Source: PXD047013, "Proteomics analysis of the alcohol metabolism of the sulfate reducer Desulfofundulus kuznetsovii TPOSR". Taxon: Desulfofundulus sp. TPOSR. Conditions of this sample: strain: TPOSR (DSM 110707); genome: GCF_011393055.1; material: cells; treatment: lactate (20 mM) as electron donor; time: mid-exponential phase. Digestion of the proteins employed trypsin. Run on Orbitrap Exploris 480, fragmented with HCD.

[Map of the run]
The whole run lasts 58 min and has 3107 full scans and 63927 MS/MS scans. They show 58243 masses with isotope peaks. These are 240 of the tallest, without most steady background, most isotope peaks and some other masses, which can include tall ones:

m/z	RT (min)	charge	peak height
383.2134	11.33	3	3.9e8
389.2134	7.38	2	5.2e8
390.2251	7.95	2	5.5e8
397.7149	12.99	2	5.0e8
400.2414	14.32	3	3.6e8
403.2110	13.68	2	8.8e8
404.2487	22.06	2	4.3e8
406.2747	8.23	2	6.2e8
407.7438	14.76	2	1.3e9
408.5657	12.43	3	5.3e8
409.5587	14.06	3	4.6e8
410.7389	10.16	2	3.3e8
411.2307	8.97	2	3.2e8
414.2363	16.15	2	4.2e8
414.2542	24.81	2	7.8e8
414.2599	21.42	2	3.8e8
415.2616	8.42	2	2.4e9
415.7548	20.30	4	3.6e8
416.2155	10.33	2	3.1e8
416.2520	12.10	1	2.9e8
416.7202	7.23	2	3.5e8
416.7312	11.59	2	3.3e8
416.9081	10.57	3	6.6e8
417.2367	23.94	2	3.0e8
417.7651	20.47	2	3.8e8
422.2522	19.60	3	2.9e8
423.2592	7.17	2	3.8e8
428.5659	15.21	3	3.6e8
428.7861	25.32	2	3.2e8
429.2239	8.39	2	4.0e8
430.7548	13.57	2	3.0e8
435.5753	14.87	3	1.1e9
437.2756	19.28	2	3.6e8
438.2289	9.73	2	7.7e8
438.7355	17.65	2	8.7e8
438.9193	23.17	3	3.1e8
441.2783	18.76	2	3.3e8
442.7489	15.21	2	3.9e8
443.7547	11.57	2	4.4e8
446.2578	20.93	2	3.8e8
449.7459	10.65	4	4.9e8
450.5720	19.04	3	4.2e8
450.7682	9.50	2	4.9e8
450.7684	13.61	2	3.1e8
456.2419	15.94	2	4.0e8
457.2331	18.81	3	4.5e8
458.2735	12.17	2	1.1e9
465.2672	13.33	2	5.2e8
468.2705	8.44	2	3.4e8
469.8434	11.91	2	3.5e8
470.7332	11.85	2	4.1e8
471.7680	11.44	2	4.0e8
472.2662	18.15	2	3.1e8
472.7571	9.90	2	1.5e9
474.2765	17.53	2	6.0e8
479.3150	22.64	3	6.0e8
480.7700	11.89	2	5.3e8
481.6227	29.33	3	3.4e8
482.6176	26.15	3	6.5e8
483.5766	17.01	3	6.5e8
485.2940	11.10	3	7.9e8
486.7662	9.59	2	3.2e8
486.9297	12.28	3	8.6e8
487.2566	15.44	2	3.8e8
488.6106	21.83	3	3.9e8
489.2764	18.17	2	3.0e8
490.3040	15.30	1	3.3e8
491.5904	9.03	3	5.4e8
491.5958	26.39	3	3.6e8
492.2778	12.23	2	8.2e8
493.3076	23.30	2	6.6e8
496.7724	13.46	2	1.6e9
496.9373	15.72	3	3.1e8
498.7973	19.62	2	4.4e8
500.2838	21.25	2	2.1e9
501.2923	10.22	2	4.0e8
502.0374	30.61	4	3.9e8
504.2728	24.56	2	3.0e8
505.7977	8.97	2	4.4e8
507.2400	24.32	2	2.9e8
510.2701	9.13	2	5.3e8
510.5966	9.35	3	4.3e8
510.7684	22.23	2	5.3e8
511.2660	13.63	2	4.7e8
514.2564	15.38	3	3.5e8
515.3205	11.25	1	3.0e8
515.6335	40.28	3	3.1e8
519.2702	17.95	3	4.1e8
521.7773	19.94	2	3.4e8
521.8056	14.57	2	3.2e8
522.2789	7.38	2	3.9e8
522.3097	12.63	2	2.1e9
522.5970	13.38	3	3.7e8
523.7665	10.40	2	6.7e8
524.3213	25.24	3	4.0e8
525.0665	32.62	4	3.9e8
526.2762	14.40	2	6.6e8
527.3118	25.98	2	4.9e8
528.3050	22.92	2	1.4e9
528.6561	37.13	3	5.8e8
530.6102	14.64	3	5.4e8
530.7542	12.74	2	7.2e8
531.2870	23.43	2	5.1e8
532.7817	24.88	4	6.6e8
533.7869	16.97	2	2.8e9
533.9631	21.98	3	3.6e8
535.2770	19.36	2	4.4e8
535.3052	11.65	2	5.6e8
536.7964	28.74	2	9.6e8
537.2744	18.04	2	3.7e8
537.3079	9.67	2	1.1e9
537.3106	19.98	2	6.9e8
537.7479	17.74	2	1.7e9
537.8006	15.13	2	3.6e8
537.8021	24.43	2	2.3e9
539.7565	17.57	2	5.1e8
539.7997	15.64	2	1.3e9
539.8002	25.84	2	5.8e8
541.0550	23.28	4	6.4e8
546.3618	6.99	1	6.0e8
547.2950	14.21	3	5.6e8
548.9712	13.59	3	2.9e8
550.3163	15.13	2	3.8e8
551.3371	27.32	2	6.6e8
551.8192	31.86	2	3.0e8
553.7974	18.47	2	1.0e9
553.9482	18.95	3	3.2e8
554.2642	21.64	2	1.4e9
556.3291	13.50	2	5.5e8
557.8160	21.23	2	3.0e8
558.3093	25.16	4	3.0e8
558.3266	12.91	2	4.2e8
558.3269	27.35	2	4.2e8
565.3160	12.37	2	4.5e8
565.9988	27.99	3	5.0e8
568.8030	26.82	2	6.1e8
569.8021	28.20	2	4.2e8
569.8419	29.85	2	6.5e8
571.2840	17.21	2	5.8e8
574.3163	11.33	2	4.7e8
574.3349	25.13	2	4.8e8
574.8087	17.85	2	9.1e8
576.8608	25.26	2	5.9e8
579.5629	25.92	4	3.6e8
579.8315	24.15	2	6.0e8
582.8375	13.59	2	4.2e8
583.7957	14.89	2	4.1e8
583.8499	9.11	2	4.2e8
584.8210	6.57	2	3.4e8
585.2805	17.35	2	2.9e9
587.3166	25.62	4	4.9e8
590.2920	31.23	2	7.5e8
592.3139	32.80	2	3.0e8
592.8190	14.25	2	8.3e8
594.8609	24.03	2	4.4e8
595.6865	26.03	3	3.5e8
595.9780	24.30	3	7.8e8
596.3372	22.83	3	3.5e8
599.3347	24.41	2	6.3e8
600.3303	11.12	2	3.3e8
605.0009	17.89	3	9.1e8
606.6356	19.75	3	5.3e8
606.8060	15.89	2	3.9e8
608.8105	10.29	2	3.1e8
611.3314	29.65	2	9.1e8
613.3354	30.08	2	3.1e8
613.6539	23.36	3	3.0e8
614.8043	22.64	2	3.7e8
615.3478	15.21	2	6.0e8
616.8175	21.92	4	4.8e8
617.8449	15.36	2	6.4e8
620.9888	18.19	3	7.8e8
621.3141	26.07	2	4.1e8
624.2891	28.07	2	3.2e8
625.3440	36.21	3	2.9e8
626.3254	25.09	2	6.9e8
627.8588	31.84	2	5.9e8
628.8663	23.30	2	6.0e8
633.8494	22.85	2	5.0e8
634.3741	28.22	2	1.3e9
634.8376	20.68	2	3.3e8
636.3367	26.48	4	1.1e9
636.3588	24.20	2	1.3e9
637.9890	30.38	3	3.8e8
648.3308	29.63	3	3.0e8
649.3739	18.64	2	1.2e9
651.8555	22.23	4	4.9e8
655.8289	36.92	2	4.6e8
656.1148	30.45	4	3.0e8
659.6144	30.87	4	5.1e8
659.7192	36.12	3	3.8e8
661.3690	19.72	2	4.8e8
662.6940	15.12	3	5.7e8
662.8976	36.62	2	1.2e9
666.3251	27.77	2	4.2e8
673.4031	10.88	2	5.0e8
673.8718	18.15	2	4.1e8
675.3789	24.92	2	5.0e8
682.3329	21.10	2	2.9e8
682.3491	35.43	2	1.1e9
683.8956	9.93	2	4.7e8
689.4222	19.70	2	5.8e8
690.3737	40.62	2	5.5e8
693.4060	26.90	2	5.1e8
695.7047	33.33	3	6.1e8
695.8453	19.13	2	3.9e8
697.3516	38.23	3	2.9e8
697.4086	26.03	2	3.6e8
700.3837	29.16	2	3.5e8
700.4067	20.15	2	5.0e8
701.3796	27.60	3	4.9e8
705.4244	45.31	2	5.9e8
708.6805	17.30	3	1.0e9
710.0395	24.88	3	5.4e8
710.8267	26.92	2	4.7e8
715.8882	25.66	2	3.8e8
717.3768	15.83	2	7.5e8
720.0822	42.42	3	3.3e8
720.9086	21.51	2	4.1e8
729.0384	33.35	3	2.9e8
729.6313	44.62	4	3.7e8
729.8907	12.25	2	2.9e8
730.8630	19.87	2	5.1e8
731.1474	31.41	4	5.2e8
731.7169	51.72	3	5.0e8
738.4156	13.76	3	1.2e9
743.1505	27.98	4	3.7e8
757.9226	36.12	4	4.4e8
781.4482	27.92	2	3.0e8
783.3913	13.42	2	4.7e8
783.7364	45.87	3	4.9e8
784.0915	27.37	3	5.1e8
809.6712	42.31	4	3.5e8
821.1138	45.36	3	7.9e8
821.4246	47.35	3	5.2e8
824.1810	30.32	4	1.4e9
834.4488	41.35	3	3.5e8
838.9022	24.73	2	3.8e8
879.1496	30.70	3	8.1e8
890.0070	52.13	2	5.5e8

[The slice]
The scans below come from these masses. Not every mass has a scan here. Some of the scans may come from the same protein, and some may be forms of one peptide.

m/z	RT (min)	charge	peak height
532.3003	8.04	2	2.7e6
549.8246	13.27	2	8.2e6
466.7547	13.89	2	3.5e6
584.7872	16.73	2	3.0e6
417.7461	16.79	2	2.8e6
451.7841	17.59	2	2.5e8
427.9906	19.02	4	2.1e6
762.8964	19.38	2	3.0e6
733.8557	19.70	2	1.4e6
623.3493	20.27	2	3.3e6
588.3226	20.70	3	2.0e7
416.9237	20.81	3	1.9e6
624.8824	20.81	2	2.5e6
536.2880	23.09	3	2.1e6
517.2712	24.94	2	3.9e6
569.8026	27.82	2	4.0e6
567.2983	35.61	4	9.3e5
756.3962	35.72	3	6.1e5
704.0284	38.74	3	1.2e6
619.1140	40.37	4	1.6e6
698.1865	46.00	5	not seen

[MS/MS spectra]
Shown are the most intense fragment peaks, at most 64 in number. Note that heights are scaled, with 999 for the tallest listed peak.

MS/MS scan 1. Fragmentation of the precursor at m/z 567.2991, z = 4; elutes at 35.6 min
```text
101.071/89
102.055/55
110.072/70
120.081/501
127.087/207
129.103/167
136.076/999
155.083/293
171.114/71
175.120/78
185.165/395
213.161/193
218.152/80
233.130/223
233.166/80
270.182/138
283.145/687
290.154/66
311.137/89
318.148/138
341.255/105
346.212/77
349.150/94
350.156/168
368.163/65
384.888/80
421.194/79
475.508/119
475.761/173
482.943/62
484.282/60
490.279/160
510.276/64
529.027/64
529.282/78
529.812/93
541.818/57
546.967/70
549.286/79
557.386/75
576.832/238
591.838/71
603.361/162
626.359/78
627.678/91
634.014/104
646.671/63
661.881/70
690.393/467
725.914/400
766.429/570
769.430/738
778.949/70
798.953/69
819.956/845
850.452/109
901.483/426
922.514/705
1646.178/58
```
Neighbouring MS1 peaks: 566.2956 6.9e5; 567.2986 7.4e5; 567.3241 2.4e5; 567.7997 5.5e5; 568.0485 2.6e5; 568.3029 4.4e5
Best candidate: YFGPYTSAGAVHETLDLLRR
Assignment confidence: 99%
From: UvrABC system protein C (uvrC, A0A1M6C3B0, Desulfofundulus thermosubterraneus)
Marked peaks:
- 136.076: Y immonium
- 819.956: y15++
- 769.430: y14++
- 283.145: a2
- 120.081: F immonium
- 690.393: y12++
- 901.483: y16++
- 725.914: y13++
- 155.083: internal GP
- 576.832: y9++
- 127.087: internal GP-CO
- 475.761: y17++++ isotope
- 350.156: b3-H2O
- 318.148: internal GPY
- 475.508: y17++++
- 311.137: b2
- 384.888: y9+++
- 175.120: y1
- 626.359: y10++
- 557.386: y4
- 171.114: internal AV
- 110.072: H immonium
- 546.967: y15+++
- 661.881: y11++
- 368.163: b3
- 484.282: y13+++
- 102.055: E immonium

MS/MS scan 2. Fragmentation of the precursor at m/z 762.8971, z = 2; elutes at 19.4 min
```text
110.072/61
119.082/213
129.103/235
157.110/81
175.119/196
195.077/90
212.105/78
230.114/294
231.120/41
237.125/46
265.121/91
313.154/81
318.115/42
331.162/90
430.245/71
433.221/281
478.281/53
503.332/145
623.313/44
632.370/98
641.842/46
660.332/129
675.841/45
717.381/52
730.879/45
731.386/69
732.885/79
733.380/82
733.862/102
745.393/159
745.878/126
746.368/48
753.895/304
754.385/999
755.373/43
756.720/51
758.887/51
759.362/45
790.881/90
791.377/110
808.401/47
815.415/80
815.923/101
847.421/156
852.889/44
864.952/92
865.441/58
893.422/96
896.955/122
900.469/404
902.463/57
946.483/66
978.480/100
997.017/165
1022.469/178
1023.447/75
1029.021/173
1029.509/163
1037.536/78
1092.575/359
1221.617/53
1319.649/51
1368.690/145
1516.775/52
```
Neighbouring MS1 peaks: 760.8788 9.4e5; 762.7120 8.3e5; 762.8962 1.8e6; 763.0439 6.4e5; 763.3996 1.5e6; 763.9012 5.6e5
Best candidate: RFEPSFEEKLSR
Assignment confidence: 99%
From: S1 RNA binding domain protein (SAMN02745219_01041, A0A1M6DXP1, Desulfofundulus thermosubterraneus)
Marked peaks:
- 754.385: parent-NH3++
- 1092.575: y9
- 753.895: parent-H2O++
- 433.221: b3
- 175.119: y1
- 1022.469: b8
- 503.332: y4
- 1368.690: y11
- 632.370: y5
- 893.422: b7
- 157.110: y1-H2O
- 1221.617: y10
- 746.368: b6-H2O
- 675.841: b11++
- 623.313: b10-H2O++
Likely interfering peptide: TQTYVLNM(+15.99)GPQHPSTHGVFR [z=3] - b2 230.114, b3 331.162, y4 478.281, y8 900.469, y9 1037.536

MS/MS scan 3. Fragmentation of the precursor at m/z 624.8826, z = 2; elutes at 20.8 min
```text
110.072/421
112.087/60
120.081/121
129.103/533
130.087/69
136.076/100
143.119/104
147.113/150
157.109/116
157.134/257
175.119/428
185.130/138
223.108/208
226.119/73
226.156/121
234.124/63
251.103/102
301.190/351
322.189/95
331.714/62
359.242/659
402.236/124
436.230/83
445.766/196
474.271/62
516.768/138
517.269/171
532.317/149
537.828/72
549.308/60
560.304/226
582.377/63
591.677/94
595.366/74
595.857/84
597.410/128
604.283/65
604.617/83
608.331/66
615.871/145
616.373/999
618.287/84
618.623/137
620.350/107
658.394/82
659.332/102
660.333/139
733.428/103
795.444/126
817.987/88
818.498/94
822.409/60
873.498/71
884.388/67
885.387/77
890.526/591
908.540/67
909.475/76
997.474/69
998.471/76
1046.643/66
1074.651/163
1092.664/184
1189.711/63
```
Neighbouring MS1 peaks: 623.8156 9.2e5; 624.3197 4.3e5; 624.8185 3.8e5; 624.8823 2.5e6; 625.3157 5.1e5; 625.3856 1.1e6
Best candidate: RALLHALDLAR
Assignment confidence: 99%
From: Cobalt-precorrin 5A acetaldehyde-lyase (SAMN02745219_00951, A0A1M6DK56, Desulfofundulus thermosubterraneus)
Marked peaks:
- 616.373: parent-NH3++
- 359.242: y3
- 890.526: b8
- 175.119: y1
- 110.072: H immonium
- 157.134: internal AL-CO
- 445.766: b8++
- 1092.664: y10
- 1074.651: b10
- 615.871: parent-H2O++
- 185.130: internal AL
- 795.444: y7
- 157.109: y1-H2O
- 322.189: internal LHA
- 658.394: y6
- 537.828: b10++
- 873.498: b8-NH3
- 908.540: y8
- 331.714: b6++
- 474.271: y4
- 112.087: R-NH3 immonium

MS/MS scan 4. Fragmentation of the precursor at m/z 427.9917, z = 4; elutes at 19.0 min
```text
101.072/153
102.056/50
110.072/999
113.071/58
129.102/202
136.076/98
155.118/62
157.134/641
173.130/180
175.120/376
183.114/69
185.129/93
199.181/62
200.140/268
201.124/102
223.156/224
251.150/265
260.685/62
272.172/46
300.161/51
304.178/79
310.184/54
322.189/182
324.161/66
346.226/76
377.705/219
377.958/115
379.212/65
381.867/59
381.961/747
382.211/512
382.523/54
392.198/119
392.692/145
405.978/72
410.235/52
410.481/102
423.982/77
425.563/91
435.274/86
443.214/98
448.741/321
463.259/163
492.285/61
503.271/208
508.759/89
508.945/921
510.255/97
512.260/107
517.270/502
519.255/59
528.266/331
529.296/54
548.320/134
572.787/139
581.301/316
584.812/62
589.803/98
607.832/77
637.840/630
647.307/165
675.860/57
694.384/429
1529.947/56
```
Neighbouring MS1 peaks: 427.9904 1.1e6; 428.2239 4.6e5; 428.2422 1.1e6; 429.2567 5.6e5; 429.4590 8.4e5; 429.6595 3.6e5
Best candidate: ALHLLQHLRDEAHR
Assignment confidence: 99%
From: UvrABC system protein C (uvrC, A0A1M6C3B0, Desulfofundulus thermosubterraneus)
Marked peaks:
- 110.072: H immonium
- 508.945: y12+++
- 381.961: y12++++
- 157.134: a2
- 637.840: y10++
- 382.211: y12++++ isotope
- 517.270: y8++
- 694.384: y11++
- 175.120: y1
- 448.741: y7++
- 581.301: y9++
- 251.150: internal LH
- 223.156: internal LH-CO
- 322.189: b3
- 463.259: y11+++
- 101.072: Q immonium
- 572.787: y9-NH3++
- 392.198: y6++
- 512.260: y4
- 185.129: b2
- 425.563: y10+++
- 508.759: y8-NH3++
- 435.274: b4
- 304.178: b3-H2O
- 379.212: internal LQH
- 410.235: y13++++
- 102.056: E immonium

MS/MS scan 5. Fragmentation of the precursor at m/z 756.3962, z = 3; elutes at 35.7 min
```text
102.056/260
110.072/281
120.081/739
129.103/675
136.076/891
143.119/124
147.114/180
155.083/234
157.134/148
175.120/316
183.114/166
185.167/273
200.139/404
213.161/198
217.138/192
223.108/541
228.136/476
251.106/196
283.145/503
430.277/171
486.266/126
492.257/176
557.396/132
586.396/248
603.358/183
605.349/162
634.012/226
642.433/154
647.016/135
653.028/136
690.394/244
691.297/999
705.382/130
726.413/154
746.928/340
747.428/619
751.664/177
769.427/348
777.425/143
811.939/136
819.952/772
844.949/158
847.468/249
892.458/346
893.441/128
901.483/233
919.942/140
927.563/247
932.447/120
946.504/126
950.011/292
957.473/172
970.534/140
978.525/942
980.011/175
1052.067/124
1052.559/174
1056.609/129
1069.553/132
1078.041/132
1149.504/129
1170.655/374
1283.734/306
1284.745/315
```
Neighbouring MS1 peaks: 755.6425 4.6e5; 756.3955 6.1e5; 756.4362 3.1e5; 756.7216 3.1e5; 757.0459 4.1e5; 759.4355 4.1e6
Best candidate: YFGPYTSAGAVHETLDLLRR as its M+1 isotope
Assignment confidence: 90%
From: UvrABC system protein C (uvrC, A0A1M6C3B0, Desulfofundulus thermosubterraneus)
Marked peaks:
- 978.525: y18++
- 136.076: Y immonium
- 819.952: y15++
- 120.081: F immonium
- 283.145: a2
- 228.136: internal GAV
- 769.427: y14++
- 175.120: y1
- 950.011: y17++
- 110.072: H immonium
- 102.056: E immonium
- 690.394: y12++
- 901.483: y16++
- 557.396: y4
- 1052.067: y19++

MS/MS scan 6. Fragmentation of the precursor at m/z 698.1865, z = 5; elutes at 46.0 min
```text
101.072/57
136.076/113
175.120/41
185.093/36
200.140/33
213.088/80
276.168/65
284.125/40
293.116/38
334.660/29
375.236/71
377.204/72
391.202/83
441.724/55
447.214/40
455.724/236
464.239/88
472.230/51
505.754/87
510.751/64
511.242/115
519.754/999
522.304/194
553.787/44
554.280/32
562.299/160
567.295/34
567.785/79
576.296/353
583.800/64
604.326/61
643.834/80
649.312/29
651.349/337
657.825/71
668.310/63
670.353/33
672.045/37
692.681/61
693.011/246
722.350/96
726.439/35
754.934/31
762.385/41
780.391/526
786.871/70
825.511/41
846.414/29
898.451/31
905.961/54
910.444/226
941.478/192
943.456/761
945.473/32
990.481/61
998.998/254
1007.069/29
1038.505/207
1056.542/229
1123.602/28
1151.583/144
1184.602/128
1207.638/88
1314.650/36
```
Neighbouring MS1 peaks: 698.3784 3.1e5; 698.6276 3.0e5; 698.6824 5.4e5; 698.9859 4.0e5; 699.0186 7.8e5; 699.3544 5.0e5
Best candidate: unknown

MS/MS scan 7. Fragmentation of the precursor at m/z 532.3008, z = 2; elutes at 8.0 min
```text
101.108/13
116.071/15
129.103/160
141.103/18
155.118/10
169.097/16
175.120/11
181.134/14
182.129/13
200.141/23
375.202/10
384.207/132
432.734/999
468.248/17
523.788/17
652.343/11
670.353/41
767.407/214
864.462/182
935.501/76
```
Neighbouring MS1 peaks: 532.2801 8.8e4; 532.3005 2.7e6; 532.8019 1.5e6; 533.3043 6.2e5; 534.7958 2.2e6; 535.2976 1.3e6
Best candidate: KAPPTERPAP
Assignment confidence: 99%
From: DNA-binding transcriptional regulator, LysR family (SAMN02745219_00444, A0A1M6BM66, Desulfofundulus thermosubterraneus)
Marked peaks:
- 432.734: y8++
- 767.407: y7
- 864.462: y8
- 384.207: y7++
- 935.501: y9
- 670.353: y6
- 200.141: b2
- 523.788: parent-NH3++
- 468.248: y9++
- 169.097: y2-H2O
- 116.071: y1
- 101.108: a1
- 182.129: b2-H2O
- 652.343: y6-H2O
- 375.202: y7-H2O++

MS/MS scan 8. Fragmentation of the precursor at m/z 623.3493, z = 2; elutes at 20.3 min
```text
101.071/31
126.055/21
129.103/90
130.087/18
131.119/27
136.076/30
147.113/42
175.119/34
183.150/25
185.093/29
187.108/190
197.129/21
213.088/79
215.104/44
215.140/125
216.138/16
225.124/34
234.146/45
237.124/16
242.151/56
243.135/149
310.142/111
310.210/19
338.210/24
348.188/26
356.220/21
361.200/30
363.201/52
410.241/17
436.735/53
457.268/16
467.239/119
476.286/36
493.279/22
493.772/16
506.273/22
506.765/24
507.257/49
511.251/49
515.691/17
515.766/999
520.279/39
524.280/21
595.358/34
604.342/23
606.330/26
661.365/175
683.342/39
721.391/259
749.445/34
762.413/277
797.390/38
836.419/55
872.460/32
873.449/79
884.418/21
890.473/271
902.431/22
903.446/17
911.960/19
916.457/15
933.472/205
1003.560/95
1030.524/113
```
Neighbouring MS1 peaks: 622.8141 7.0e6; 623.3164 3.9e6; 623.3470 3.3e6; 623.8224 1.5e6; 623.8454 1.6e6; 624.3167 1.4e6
Best candidate: ELIQTGQLSTR
Assignment confidence: 99%
From: UvrABC system protein C (uvrC, A0A1M6C3B0, Desulfofundulus thermosubterraneus)
Marked peaks:
- 762.413: y7
- 890.473: y8
- 661.365: y6
- 243.135: b2
- 215.140: a2
- 1003.560: y9
- 873.449: y8-NH3
- 436.735: y8-H2O++
- 363.201: y3
- 476.286: y4
- 225.124: b2-H2O
- 175.119: y1
- 872.460: y8-H2O
- 101.071: Q immonium
- 338.210: b3-H2O
- 604.342: y5
- 493.279: y9-H2O++
- 356.220: b3
- 493.772: y9-NH3++
Likely interfering peptide: DVPPDPIYNSK [z=2] - y1 147.113, b2 215.104, y2 234.146, y3 348.188, y4 511.251, y6 721.391, y7 836.419, y8 933.472, y9 1030.524

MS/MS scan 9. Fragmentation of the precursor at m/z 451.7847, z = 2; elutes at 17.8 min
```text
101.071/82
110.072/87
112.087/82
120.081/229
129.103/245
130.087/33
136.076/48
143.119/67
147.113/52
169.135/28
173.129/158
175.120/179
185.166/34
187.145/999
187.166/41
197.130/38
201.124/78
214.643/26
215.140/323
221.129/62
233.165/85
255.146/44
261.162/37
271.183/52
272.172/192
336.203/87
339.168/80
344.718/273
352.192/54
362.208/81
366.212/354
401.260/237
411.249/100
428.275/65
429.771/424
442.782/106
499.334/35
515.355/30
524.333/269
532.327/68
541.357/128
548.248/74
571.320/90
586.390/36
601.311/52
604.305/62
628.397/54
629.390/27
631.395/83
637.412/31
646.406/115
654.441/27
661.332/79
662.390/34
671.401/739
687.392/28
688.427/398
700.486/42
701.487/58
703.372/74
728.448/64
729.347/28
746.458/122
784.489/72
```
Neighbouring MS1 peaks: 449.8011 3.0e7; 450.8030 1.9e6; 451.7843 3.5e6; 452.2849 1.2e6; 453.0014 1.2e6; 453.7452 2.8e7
Best candidate: TLFLRPR
Assignment confidence: 90%
From: Cobalt-precorrin 5A acetaldehyde-lyase (SAMN02745219_00951, A0A1M6DK56, Desulfofundulus thermosubterraneus)
Marked peaks:
- 187.145: a2
- 671.401: y5-NH3
- 688.427: y5
- 215.140: b2
- 344.718: y5++
- 524.333: y4-NH3
- 401.260: y6++
- 120.081: F immonium
- 272.172: y2
- 175.120: y1
- 541.357: y4
- 442.782: parent-H2O++
- 411.249: y3-NH3
- 336.203: y5-NH3++
- 233.165: internal LF-CO
- 631.395: b5
- 112.087: R-NH3 immonium
- 362.208: b3
- 784.489: y6-NH3
- 428.275: y3
- 728.448: b6
- 271.183: y4++
- 255.146: y2-NH3
- 197.130: b2-H2O
- 261.162: internal LF

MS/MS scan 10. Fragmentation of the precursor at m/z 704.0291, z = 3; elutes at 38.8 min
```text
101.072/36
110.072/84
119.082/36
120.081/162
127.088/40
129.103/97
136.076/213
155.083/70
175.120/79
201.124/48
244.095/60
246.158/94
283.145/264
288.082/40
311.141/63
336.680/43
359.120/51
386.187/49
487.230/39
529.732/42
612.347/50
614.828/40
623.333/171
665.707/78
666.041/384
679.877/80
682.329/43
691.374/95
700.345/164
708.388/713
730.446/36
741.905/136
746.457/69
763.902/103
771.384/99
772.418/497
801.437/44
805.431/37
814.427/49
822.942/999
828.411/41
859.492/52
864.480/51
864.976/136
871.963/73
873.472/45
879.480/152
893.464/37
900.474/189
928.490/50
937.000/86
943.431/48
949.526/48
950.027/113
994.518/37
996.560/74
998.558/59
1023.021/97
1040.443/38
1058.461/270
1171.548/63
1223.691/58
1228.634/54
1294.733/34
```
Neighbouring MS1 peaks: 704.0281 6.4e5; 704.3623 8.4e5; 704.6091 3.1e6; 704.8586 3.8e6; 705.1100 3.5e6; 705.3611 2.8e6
Relative to scan 1, this peptide measures about 156.10 Da lighter. Shared peaks include that scan's b2 and y1. Moved by the same mass, divided by the ion's charge: scan 1's y12++ to 612.347 (y11++ here), y14++ to 691.374 (y13++ here), y15++ to 741.905 (y14++ here).
Best candidate: YFGPYTSAGAVHETLDLLR
Assignment confidence: 99%
From: UvrABC system protein C (uvrC, A0A1M6C3B0, Desulfofundulus thermosubterraneus)
Marked peaks:
- 283.145: a2
- 136.076: Y immonium
- 900.474: y17++
- 120.081: F immonium
- 741.905: y14++
- 691.374: y13++
- 110.072: H immonium
- 175.120: y1
- 996.560: y8
- 871.963: y16++
- 311.141: b2
- 1223.691: y11
- 859.492: y7
- 612.347: y11++
- 814.427: y15-H2O++
- 730.446: y6
- 1294.733: y12
Likely interfering peptide: TFHTGGVAGDDITQGLPRVEELFEAR [z=4] - y2 246.158, b3 386.187, b4 487.230, b7 700.345, b8 771.384, b9 828.411, b10 943.431, b11 1058.461, b12 1171.548

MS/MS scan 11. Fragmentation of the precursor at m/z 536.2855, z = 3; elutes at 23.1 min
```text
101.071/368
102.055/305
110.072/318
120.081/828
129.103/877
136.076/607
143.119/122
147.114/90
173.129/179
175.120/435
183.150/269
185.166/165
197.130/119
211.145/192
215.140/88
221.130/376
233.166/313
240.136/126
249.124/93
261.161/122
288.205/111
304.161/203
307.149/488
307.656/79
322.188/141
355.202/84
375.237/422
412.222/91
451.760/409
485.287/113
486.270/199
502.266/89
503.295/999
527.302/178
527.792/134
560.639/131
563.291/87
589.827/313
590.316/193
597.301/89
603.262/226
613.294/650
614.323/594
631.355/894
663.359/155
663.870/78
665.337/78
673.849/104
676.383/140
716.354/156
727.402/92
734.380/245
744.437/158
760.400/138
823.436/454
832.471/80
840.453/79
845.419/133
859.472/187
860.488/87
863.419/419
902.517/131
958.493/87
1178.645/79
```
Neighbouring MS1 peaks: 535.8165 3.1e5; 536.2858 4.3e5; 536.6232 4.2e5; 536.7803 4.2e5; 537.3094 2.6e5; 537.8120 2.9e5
Best candidate: FLKESEELQQSLR
Assignment confidence: 90%
From: S1 RNA binding domain protein (SAMN02745219_01041, A0A1M6DXP1, Desulfofundulus thermosubterraneus)
Marked peaks:
- 503.295: y4
- 631.355: y5
- 120.081: F immonium
- 614.323: y5-NH3
- 175.120: y1
- 375.237: y3
- 863.419: b7
- 101.071: Q immonium
- 233.166: a2
- 102.055: E immonium
- 734.380: b6
- 486.270: y4-NH3
- 744.437: y6
- 261.161: b2
- 485.287: y4-H2O
- 288.205: y2
- 673.849: y11++
- 958.493: b8-H2O
- 665.337: y11-NH3++

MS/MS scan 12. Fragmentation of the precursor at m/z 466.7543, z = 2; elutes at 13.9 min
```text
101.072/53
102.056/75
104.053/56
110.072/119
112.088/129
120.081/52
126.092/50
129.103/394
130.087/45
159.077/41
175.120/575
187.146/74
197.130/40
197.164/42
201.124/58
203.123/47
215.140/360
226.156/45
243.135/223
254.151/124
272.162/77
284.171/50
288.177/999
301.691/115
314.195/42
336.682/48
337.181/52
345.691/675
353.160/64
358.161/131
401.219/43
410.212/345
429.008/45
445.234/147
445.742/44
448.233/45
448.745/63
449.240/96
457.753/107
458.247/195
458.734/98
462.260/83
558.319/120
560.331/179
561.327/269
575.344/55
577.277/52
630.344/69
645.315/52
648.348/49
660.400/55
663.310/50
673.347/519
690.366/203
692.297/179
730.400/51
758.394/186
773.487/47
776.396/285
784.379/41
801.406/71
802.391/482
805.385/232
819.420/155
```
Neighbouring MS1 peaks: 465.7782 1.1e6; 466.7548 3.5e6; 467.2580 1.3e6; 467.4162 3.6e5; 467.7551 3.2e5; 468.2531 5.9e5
Best candidate: IEDIMRR
Assignment confidence: 90%
From: Magnesium transporter MgtE (SAMN02745219_00046, A0A1M6A7Z6, Desulfofundulus thermosubterraneus)
Marked peaks:
- 288.177: y4++
- 345.691: y5++
- 175.120: y1
- 673.347: y5-NH3
- 802.391: y6-NH3
- 215.140: a2
- 410.212: y6++
- 243.135: b2
- 690.366: y5
- 458.247: parent-NH3++
- 758.394: b6
- 819.420: y6
- 445.234: y3-NH3
- 358.161: b3
- 112.088: R-NH3 immonium
- 558.319: y4-NH3
- 457.753: parent-H2O++
- 462.260: y3
- 102.056: E immonium
- 801.406: y6-H2O
- 104.053: M immonium
- 575.344: y4
- 337.181: y5-NH3++
- 336.682: y5-H2O++
- 314.195: y2-NH3

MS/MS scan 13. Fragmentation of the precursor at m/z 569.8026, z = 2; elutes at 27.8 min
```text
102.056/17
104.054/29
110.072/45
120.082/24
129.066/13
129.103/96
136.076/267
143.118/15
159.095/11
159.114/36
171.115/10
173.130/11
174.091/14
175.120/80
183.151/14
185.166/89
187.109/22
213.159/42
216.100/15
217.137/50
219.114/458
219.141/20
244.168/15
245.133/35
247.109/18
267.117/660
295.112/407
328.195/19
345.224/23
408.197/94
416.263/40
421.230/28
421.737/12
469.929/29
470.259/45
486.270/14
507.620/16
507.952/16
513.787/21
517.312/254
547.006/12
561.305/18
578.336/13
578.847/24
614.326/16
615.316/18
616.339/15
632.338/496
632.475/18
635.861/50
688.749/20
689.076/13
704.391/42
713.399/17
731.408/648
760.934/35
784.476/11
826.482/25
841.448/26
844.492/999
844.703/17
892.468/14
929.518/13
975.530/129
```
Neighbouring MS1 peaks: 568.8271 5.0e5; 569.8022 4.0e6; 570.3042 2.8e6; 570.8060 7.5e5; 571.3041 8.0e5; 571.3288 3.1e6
Best candidate: no reliable match

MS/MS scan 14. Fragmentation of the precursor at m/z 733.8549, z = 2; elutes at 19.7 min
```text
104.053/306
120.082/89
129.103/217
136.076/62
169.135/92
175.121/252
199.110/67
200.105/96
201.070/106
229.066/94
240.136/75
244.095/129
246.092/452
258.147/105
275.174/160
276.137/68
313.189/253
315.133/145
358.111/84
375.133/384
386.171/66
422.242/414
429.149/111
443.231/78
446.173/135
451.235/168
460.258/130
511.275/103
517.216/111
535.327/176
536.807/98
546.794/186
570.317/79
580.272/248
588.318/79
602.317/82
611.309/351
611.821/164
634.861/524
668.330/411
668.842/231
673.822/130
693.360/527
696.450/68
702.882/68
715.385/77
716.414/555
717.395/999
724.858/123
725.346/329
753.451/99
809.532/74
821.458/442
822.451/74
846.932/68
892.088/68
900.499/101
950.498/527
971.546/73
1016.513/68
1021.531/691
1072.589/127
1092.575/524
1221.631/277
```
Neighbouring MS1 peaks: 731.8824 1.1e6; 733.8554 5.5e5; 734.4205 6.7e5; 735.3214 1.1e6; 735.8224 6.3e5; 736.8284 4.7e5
Best candidate: no confident match

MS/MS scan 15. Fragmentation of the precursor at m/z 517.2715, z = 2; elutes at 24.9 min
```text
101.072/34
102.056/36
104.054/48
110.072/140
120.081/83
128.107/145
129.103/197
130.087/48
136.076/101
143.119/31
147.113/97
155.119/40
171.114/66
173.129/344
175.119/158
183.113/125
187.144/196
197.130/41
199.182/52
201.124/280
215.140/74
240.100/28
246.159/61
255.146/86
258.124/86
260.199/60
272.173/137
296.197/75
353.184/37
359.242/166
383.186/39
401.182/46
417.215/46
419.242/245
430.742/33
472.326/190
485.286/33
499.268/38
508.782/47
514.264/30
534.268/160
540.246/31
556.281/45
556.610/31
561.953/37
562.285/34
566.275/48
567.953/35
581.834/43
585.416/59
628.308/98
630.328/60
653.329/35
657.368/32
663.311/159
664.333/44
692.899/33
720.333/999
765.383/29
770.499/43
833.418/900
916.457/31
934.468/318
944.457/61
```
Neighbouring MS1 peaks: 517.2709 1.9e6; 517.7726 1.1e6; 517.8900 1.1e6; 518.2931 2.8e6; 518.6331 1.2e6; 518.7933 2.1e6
Best candidate: VTLGEDFPR
Assignment confidence: 99%
From: UvrABC system protein C (uvrC, A0A1M6C3B0, Desulfofundulus thermosubterraneus)
Marked peaks:
- 720.333: y6
- 833.418: y7
- 173.129: a2
- 934.468: y8
- 201.124: b2
- 419.242: y3
- 187.144: internal TL-CO
- 534.268: y4
- 663.311: y5
- 175.119: y1
- 272.173: y2
- 183.113: b2-H2O
- 255.146: y2-NH3
- 120.081: F immonium
- 296.197: b3-H2O
- 215.140: internal TL
- 171.114: internal LG
- 417.215: y7++
- 197.130: internal TL-H2O
- 102.056: E immonium
- 916.457: y8-H2O
- 143.119: internal LG-CO

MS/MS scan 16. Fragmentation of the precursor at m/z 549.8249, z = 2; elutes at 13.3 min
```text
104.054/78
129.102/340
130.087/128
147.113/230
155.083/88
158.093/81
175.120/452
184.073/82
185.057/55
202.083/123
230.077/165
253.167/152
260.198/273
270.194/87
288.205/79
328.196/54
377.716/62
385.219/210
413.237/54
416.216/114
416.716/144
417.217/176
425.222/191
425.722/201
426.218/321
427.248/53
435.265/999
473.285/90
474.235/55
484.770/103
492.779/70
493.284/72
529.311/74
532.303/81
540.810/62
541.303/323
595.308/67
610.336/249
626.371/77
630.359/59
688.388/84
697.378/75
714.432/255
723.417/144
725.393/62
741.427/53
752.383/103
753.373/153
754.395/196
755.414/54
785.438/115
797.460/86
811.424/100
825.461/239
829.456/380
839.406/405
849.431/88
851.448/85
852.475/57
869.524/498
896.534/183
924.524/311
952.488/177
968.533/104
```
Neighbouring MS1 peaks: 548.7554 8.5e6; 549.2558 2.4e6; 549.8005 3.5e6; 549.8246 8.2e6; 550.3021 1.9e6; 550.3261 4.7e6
Best candidate: LRDQLQAVR
Assignment confidence: 99%
From: UvrABC system protein C (uvrC, A0A1M6C3B0, Desulfofundulus thermosubterraneus)
Marked peaks:
- 175.120: y1
- 829.456: y7
- 541.303: parent-NH3++
- 924.524: b8
- 714.432: y6
- 825.461: b7
- 385.219: b3
- 896.534: a8
- 253.167: b2-NH3
- 968.533: y8-NH3
- 484.770: y8-NH3++
- 473.285: y4
- 270.194: b2
- 158.093: y1-NH3
- 626.371: b5
- 493.284: y8++
- 377.716: b6++
- 328.196: y3-NH3
- 413.237: b7++

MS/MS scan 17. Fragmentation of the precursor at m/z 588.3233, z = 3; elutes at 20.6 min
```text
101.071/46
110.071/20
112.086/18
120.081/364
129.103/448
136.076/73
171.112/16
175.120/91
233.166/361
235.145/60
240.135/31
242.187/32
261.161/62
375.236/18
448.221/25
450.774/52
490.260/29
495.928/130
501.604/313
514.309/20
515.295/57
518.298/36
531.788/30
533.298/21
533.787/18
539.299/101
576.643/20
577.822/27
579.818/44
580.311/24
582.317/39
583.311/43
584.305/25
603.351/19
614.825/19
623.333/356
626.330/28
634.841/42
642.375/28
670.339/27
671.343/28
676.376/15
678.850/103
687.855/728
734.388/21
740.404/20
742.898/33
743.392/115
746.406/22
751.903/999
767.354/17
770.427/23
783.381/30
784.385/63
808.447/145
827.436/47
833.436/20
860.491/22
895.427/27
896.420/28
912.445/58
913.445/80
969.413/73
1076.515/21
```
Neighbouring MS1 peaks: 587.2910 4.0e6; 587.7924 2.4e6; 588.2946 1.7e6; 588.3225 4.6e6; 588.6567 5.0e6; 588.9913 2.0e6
Against scan 11, the neutral mass is about 156.11 Da heavier. Recurring here: that scan's b2 and y1. Shifted by that mass, divided by the ion's charge: that scan's y11++ to 751.903 (y12++ here).
Best candidate: FLKESEELQQSLRR
Assignment confidence: 99%
From: S1 RNA binding domain protein (SAMN02745219_01041, A0A1M6DXP1, Desulfofundulus thermosubterraneus)
Marked peaks:
- 751.903: y12++
- 687.855: y11++
- 120.081: F immonium
- 233.166: a2
- 623.333: y10++
- 501.604: y12+++
- 808.447: y13++
- 743.392: y12-NH3++
- 678.850: y11-H2O++
- 539.299: y13+++
- 175.120: y1
- 261.161: b2
- 515.295: y8++
- 450.774: y7++
- 101.071: Q immonium
- 579.818: y9++
- 582.317: parent-H2O+++
- 518.298: b4
- 742.898: y12-H2O++
- 242.187: internal LK
- 642.375: y5-NH3
- 770.427: y6-NH3
- 514.309: y4-NH3
- 614.825: y10-NH3++
- 112.086: R-NH3 immonium

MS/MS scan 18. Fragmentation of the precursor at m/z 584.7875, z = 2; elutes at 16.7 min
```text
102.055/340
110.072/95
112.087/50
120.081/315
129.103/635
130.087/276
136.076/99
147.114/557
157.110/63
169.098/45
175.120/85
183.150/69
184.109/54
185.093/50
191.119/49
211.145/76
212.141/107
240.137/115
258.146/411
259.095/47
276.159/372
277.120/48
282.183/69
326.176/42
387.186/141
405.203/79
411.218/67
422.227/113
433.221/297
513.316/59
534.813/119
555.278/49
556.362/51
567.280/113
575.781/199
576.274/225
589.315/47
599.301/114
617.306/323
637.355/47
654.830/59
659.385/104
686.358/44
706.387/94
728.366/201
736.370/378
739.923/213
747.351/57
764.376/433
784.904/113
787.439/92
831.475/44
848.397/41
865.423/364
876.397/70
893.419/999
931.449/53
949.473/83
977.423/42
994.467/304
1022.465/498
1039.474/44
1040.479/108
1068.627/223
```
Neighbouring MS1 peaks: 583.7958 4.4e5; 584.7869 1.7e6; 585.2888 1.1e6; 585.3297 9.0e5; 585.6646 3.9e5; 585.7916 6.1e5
Compared with scan 2, the neutral mass is about 356.22 Da lighter. The peaks in common include that scan's b3, b7 and b8. Shifted by that mass: scan 2's y4 to 147.114 (y1 here), y5 to 276.159 (y2 here).
Best candidate: RFEPSFEEK
Assignment confidence: 99%
From: S1 RNA binding domain protein (SAMN02745219_01041, A0A1M6DXP1, Desulfofundulus thermosubterraneus)
Marked peaks:
- 893.419: b7
- 129.103: y1-H2O
- 147.114: y1
- 1022.465: b8
- 764.376: b6
- 258.146: y2-H2O
- 276.159: y2
- 865.423: a7
- 102.055: E immonium
- 617.306: b5
- 120.081: F immonium
- 994.467: y8-H2O
- 433.221: b3
- 130.087: y1-NH3
- 576.274: parent-NH3++
- 575.781: parent-H2O++
- 387.186: y3-H2O
- 599.301: b5-H2O
- 405.203: y3
- 876.397: b7-NH3
- 747.351: b6-NH3
- 112.087: R-NH3 immonium
- 185.093: internal PS
- 277.120: internal FE
- 589.315: a5
- 259.095: internal EE

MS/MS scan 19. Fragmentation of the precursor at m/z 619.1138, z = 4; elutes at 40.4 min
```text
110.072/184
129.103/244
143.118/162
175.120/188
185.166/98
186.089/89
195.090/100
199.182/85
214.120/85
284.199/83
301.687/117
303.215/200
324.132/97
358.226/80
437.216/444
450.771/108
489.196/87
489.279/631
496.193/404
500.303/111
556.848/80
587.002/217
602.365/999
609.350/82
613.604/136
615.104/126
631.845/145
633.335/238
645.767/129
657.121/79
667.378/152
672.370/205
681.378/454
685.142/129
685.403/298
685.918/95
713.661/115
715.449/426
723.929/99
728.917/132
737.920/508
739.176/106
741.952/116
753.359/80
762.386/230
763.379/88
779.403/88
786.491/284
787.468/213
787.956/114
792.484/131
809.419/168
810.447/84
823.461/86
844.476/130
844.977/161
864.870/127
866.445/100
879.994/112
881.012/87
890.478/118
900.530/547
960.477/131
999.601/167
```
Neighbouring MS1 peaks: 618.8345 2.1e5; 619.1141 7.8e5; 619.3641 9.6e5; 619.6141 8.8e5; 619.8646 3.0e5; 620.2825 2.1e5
Best candidate: no confident match

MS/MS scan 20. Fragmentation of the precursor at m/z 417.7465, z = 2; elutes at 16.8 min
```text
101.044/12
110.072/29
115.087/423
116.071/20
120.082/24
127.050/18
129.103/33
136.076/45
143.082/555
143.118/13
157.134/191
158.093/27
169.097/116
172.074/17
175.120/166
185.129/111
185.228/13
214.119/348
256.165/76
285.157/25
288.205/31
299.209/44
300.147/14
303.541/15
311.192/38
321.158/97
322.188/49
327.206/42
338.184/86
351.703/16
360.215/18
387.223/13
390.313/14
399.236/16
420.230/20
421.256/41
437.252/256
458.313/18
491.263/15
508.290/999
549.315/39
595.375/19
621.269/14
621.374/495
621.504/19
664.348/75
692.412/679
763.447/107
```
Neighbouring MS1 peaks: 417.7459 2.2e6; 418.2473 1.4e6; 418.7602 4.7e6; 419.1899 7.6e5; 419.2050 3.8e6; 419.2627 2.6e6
Best candidate: AAALAVYR
Assignment confidence: 98%
From: UvrABC system protein C (uvrC, A0A1M6C3B0, Desulfofundulus thermosubterraneus)
Marked peaks:
- 508.290: y4
- 692.412: y6
- 143.082: b2
- 621.374: y5
- 115.087: a2
- 214.119: b3
- 437.252: y3
- 157.134: internal AL-CO
- 175.120: y1
- 185.129: internal AL
- 763.447: y7
- 321.158: y2-NH3
- 338.184: y2
- 256.165: internal AAL
- 136.076: Y immonium
- 299.209: a4
- 327.206: b4
- 311.192: y5++
- 158.093: y1-NH3
- 420.230: y3-NH3
- 491.263: y4-NH3

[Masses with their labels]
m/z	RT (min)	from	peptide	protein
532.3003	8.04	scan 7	KAPPTERPAP	DNA-binding transcriptional regulator, LysR family (A0A1M6BM66)
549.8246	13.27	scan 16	LRDQLQAVR	uvrC
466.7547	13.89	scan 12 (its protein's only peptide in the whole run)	IEDIMRR	Magnesium transporter MgtE (A0A1M6A7Z6) (rests on one peptide)
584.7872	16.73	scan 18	RFEPSFEEK	S1 RNA binding domain protein (A0A1M6DXP1)
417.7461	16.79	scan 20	AAALAVYR	uvrC
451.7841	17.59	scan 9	TLFLRPR	Cobalt-precorrin 5A acetaldehyde-lyase (A0A1M6DK56)
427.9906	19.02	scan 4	ALHLLQHLRDEAHR	uvrC
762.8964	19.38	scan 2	RFEPSFEEKLSR	S1 RNA binding domain protein (A0A1M6DXP1)
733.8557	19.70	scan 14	unknown	-
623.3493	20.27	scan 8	ELIQTGQLSTR	uvrC
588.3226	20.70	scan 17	FLKESEELQQSLRR	S1 RNA binding domain protein (A0A1M6DXP1)
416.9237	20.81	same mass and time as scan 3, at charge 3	RALLHALDLAR	Cobalt-precorrin 5A acetaldehyde-lyase (A0A1M6DK56)
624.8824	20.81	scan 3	RALLHALDLAR	Cobalt-precorrin 5A acetaldehyde-lyase (A0A1M6DK56)
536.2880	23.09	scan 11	FLKESEELQQSLR	S1 RNA binding domain protein (A0A1M6DXP1)
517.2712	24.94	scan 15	VTLGEDFPR	uvrC
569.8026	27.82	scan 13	unknown	-
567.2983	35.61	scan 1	YFGPYTSAGAVHETLDLLRR	uvrC
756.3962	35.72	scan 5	YFGPYTSAGAVHETLDLLRR as its M+1 isotope	uvrC
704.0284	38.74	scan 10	YFGPYTSAGAVHETLDLLR	uvrC
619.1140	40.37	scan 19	unknown	-
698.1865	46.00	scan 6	unknown	-

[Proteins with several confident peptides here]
- Scans 1, 4, 5, 8, 10, 15, 16 and 20: 7 peptides of UvrABC system protein C (uvrC, A0A1M6C3B0, Desulfofundulus thermosubterraneus). These scans cover residues 104-112, 126-145, 230-238, 461-471, 535-548 and 608-615 of its 619 residues.
- Scans 2, 11, 17 and 18: 4 peptides of S1 RNA binding domain protein (SAMN02745219_01041, A0A1M6DXP1, Desulfofundulus thermosubterraneus). These scans cover residues 88-113 of its 129 residues.
- Scans 3 and 9: 2 peptides of Cobalt-precorrin 5A acetaldehyde-lyase (SAMN02745219_00951, A0A1M6DK56, Desulfofundulus thermosubterraneus). These scans cover residues 217-223 and 242-252 of its 360 residues.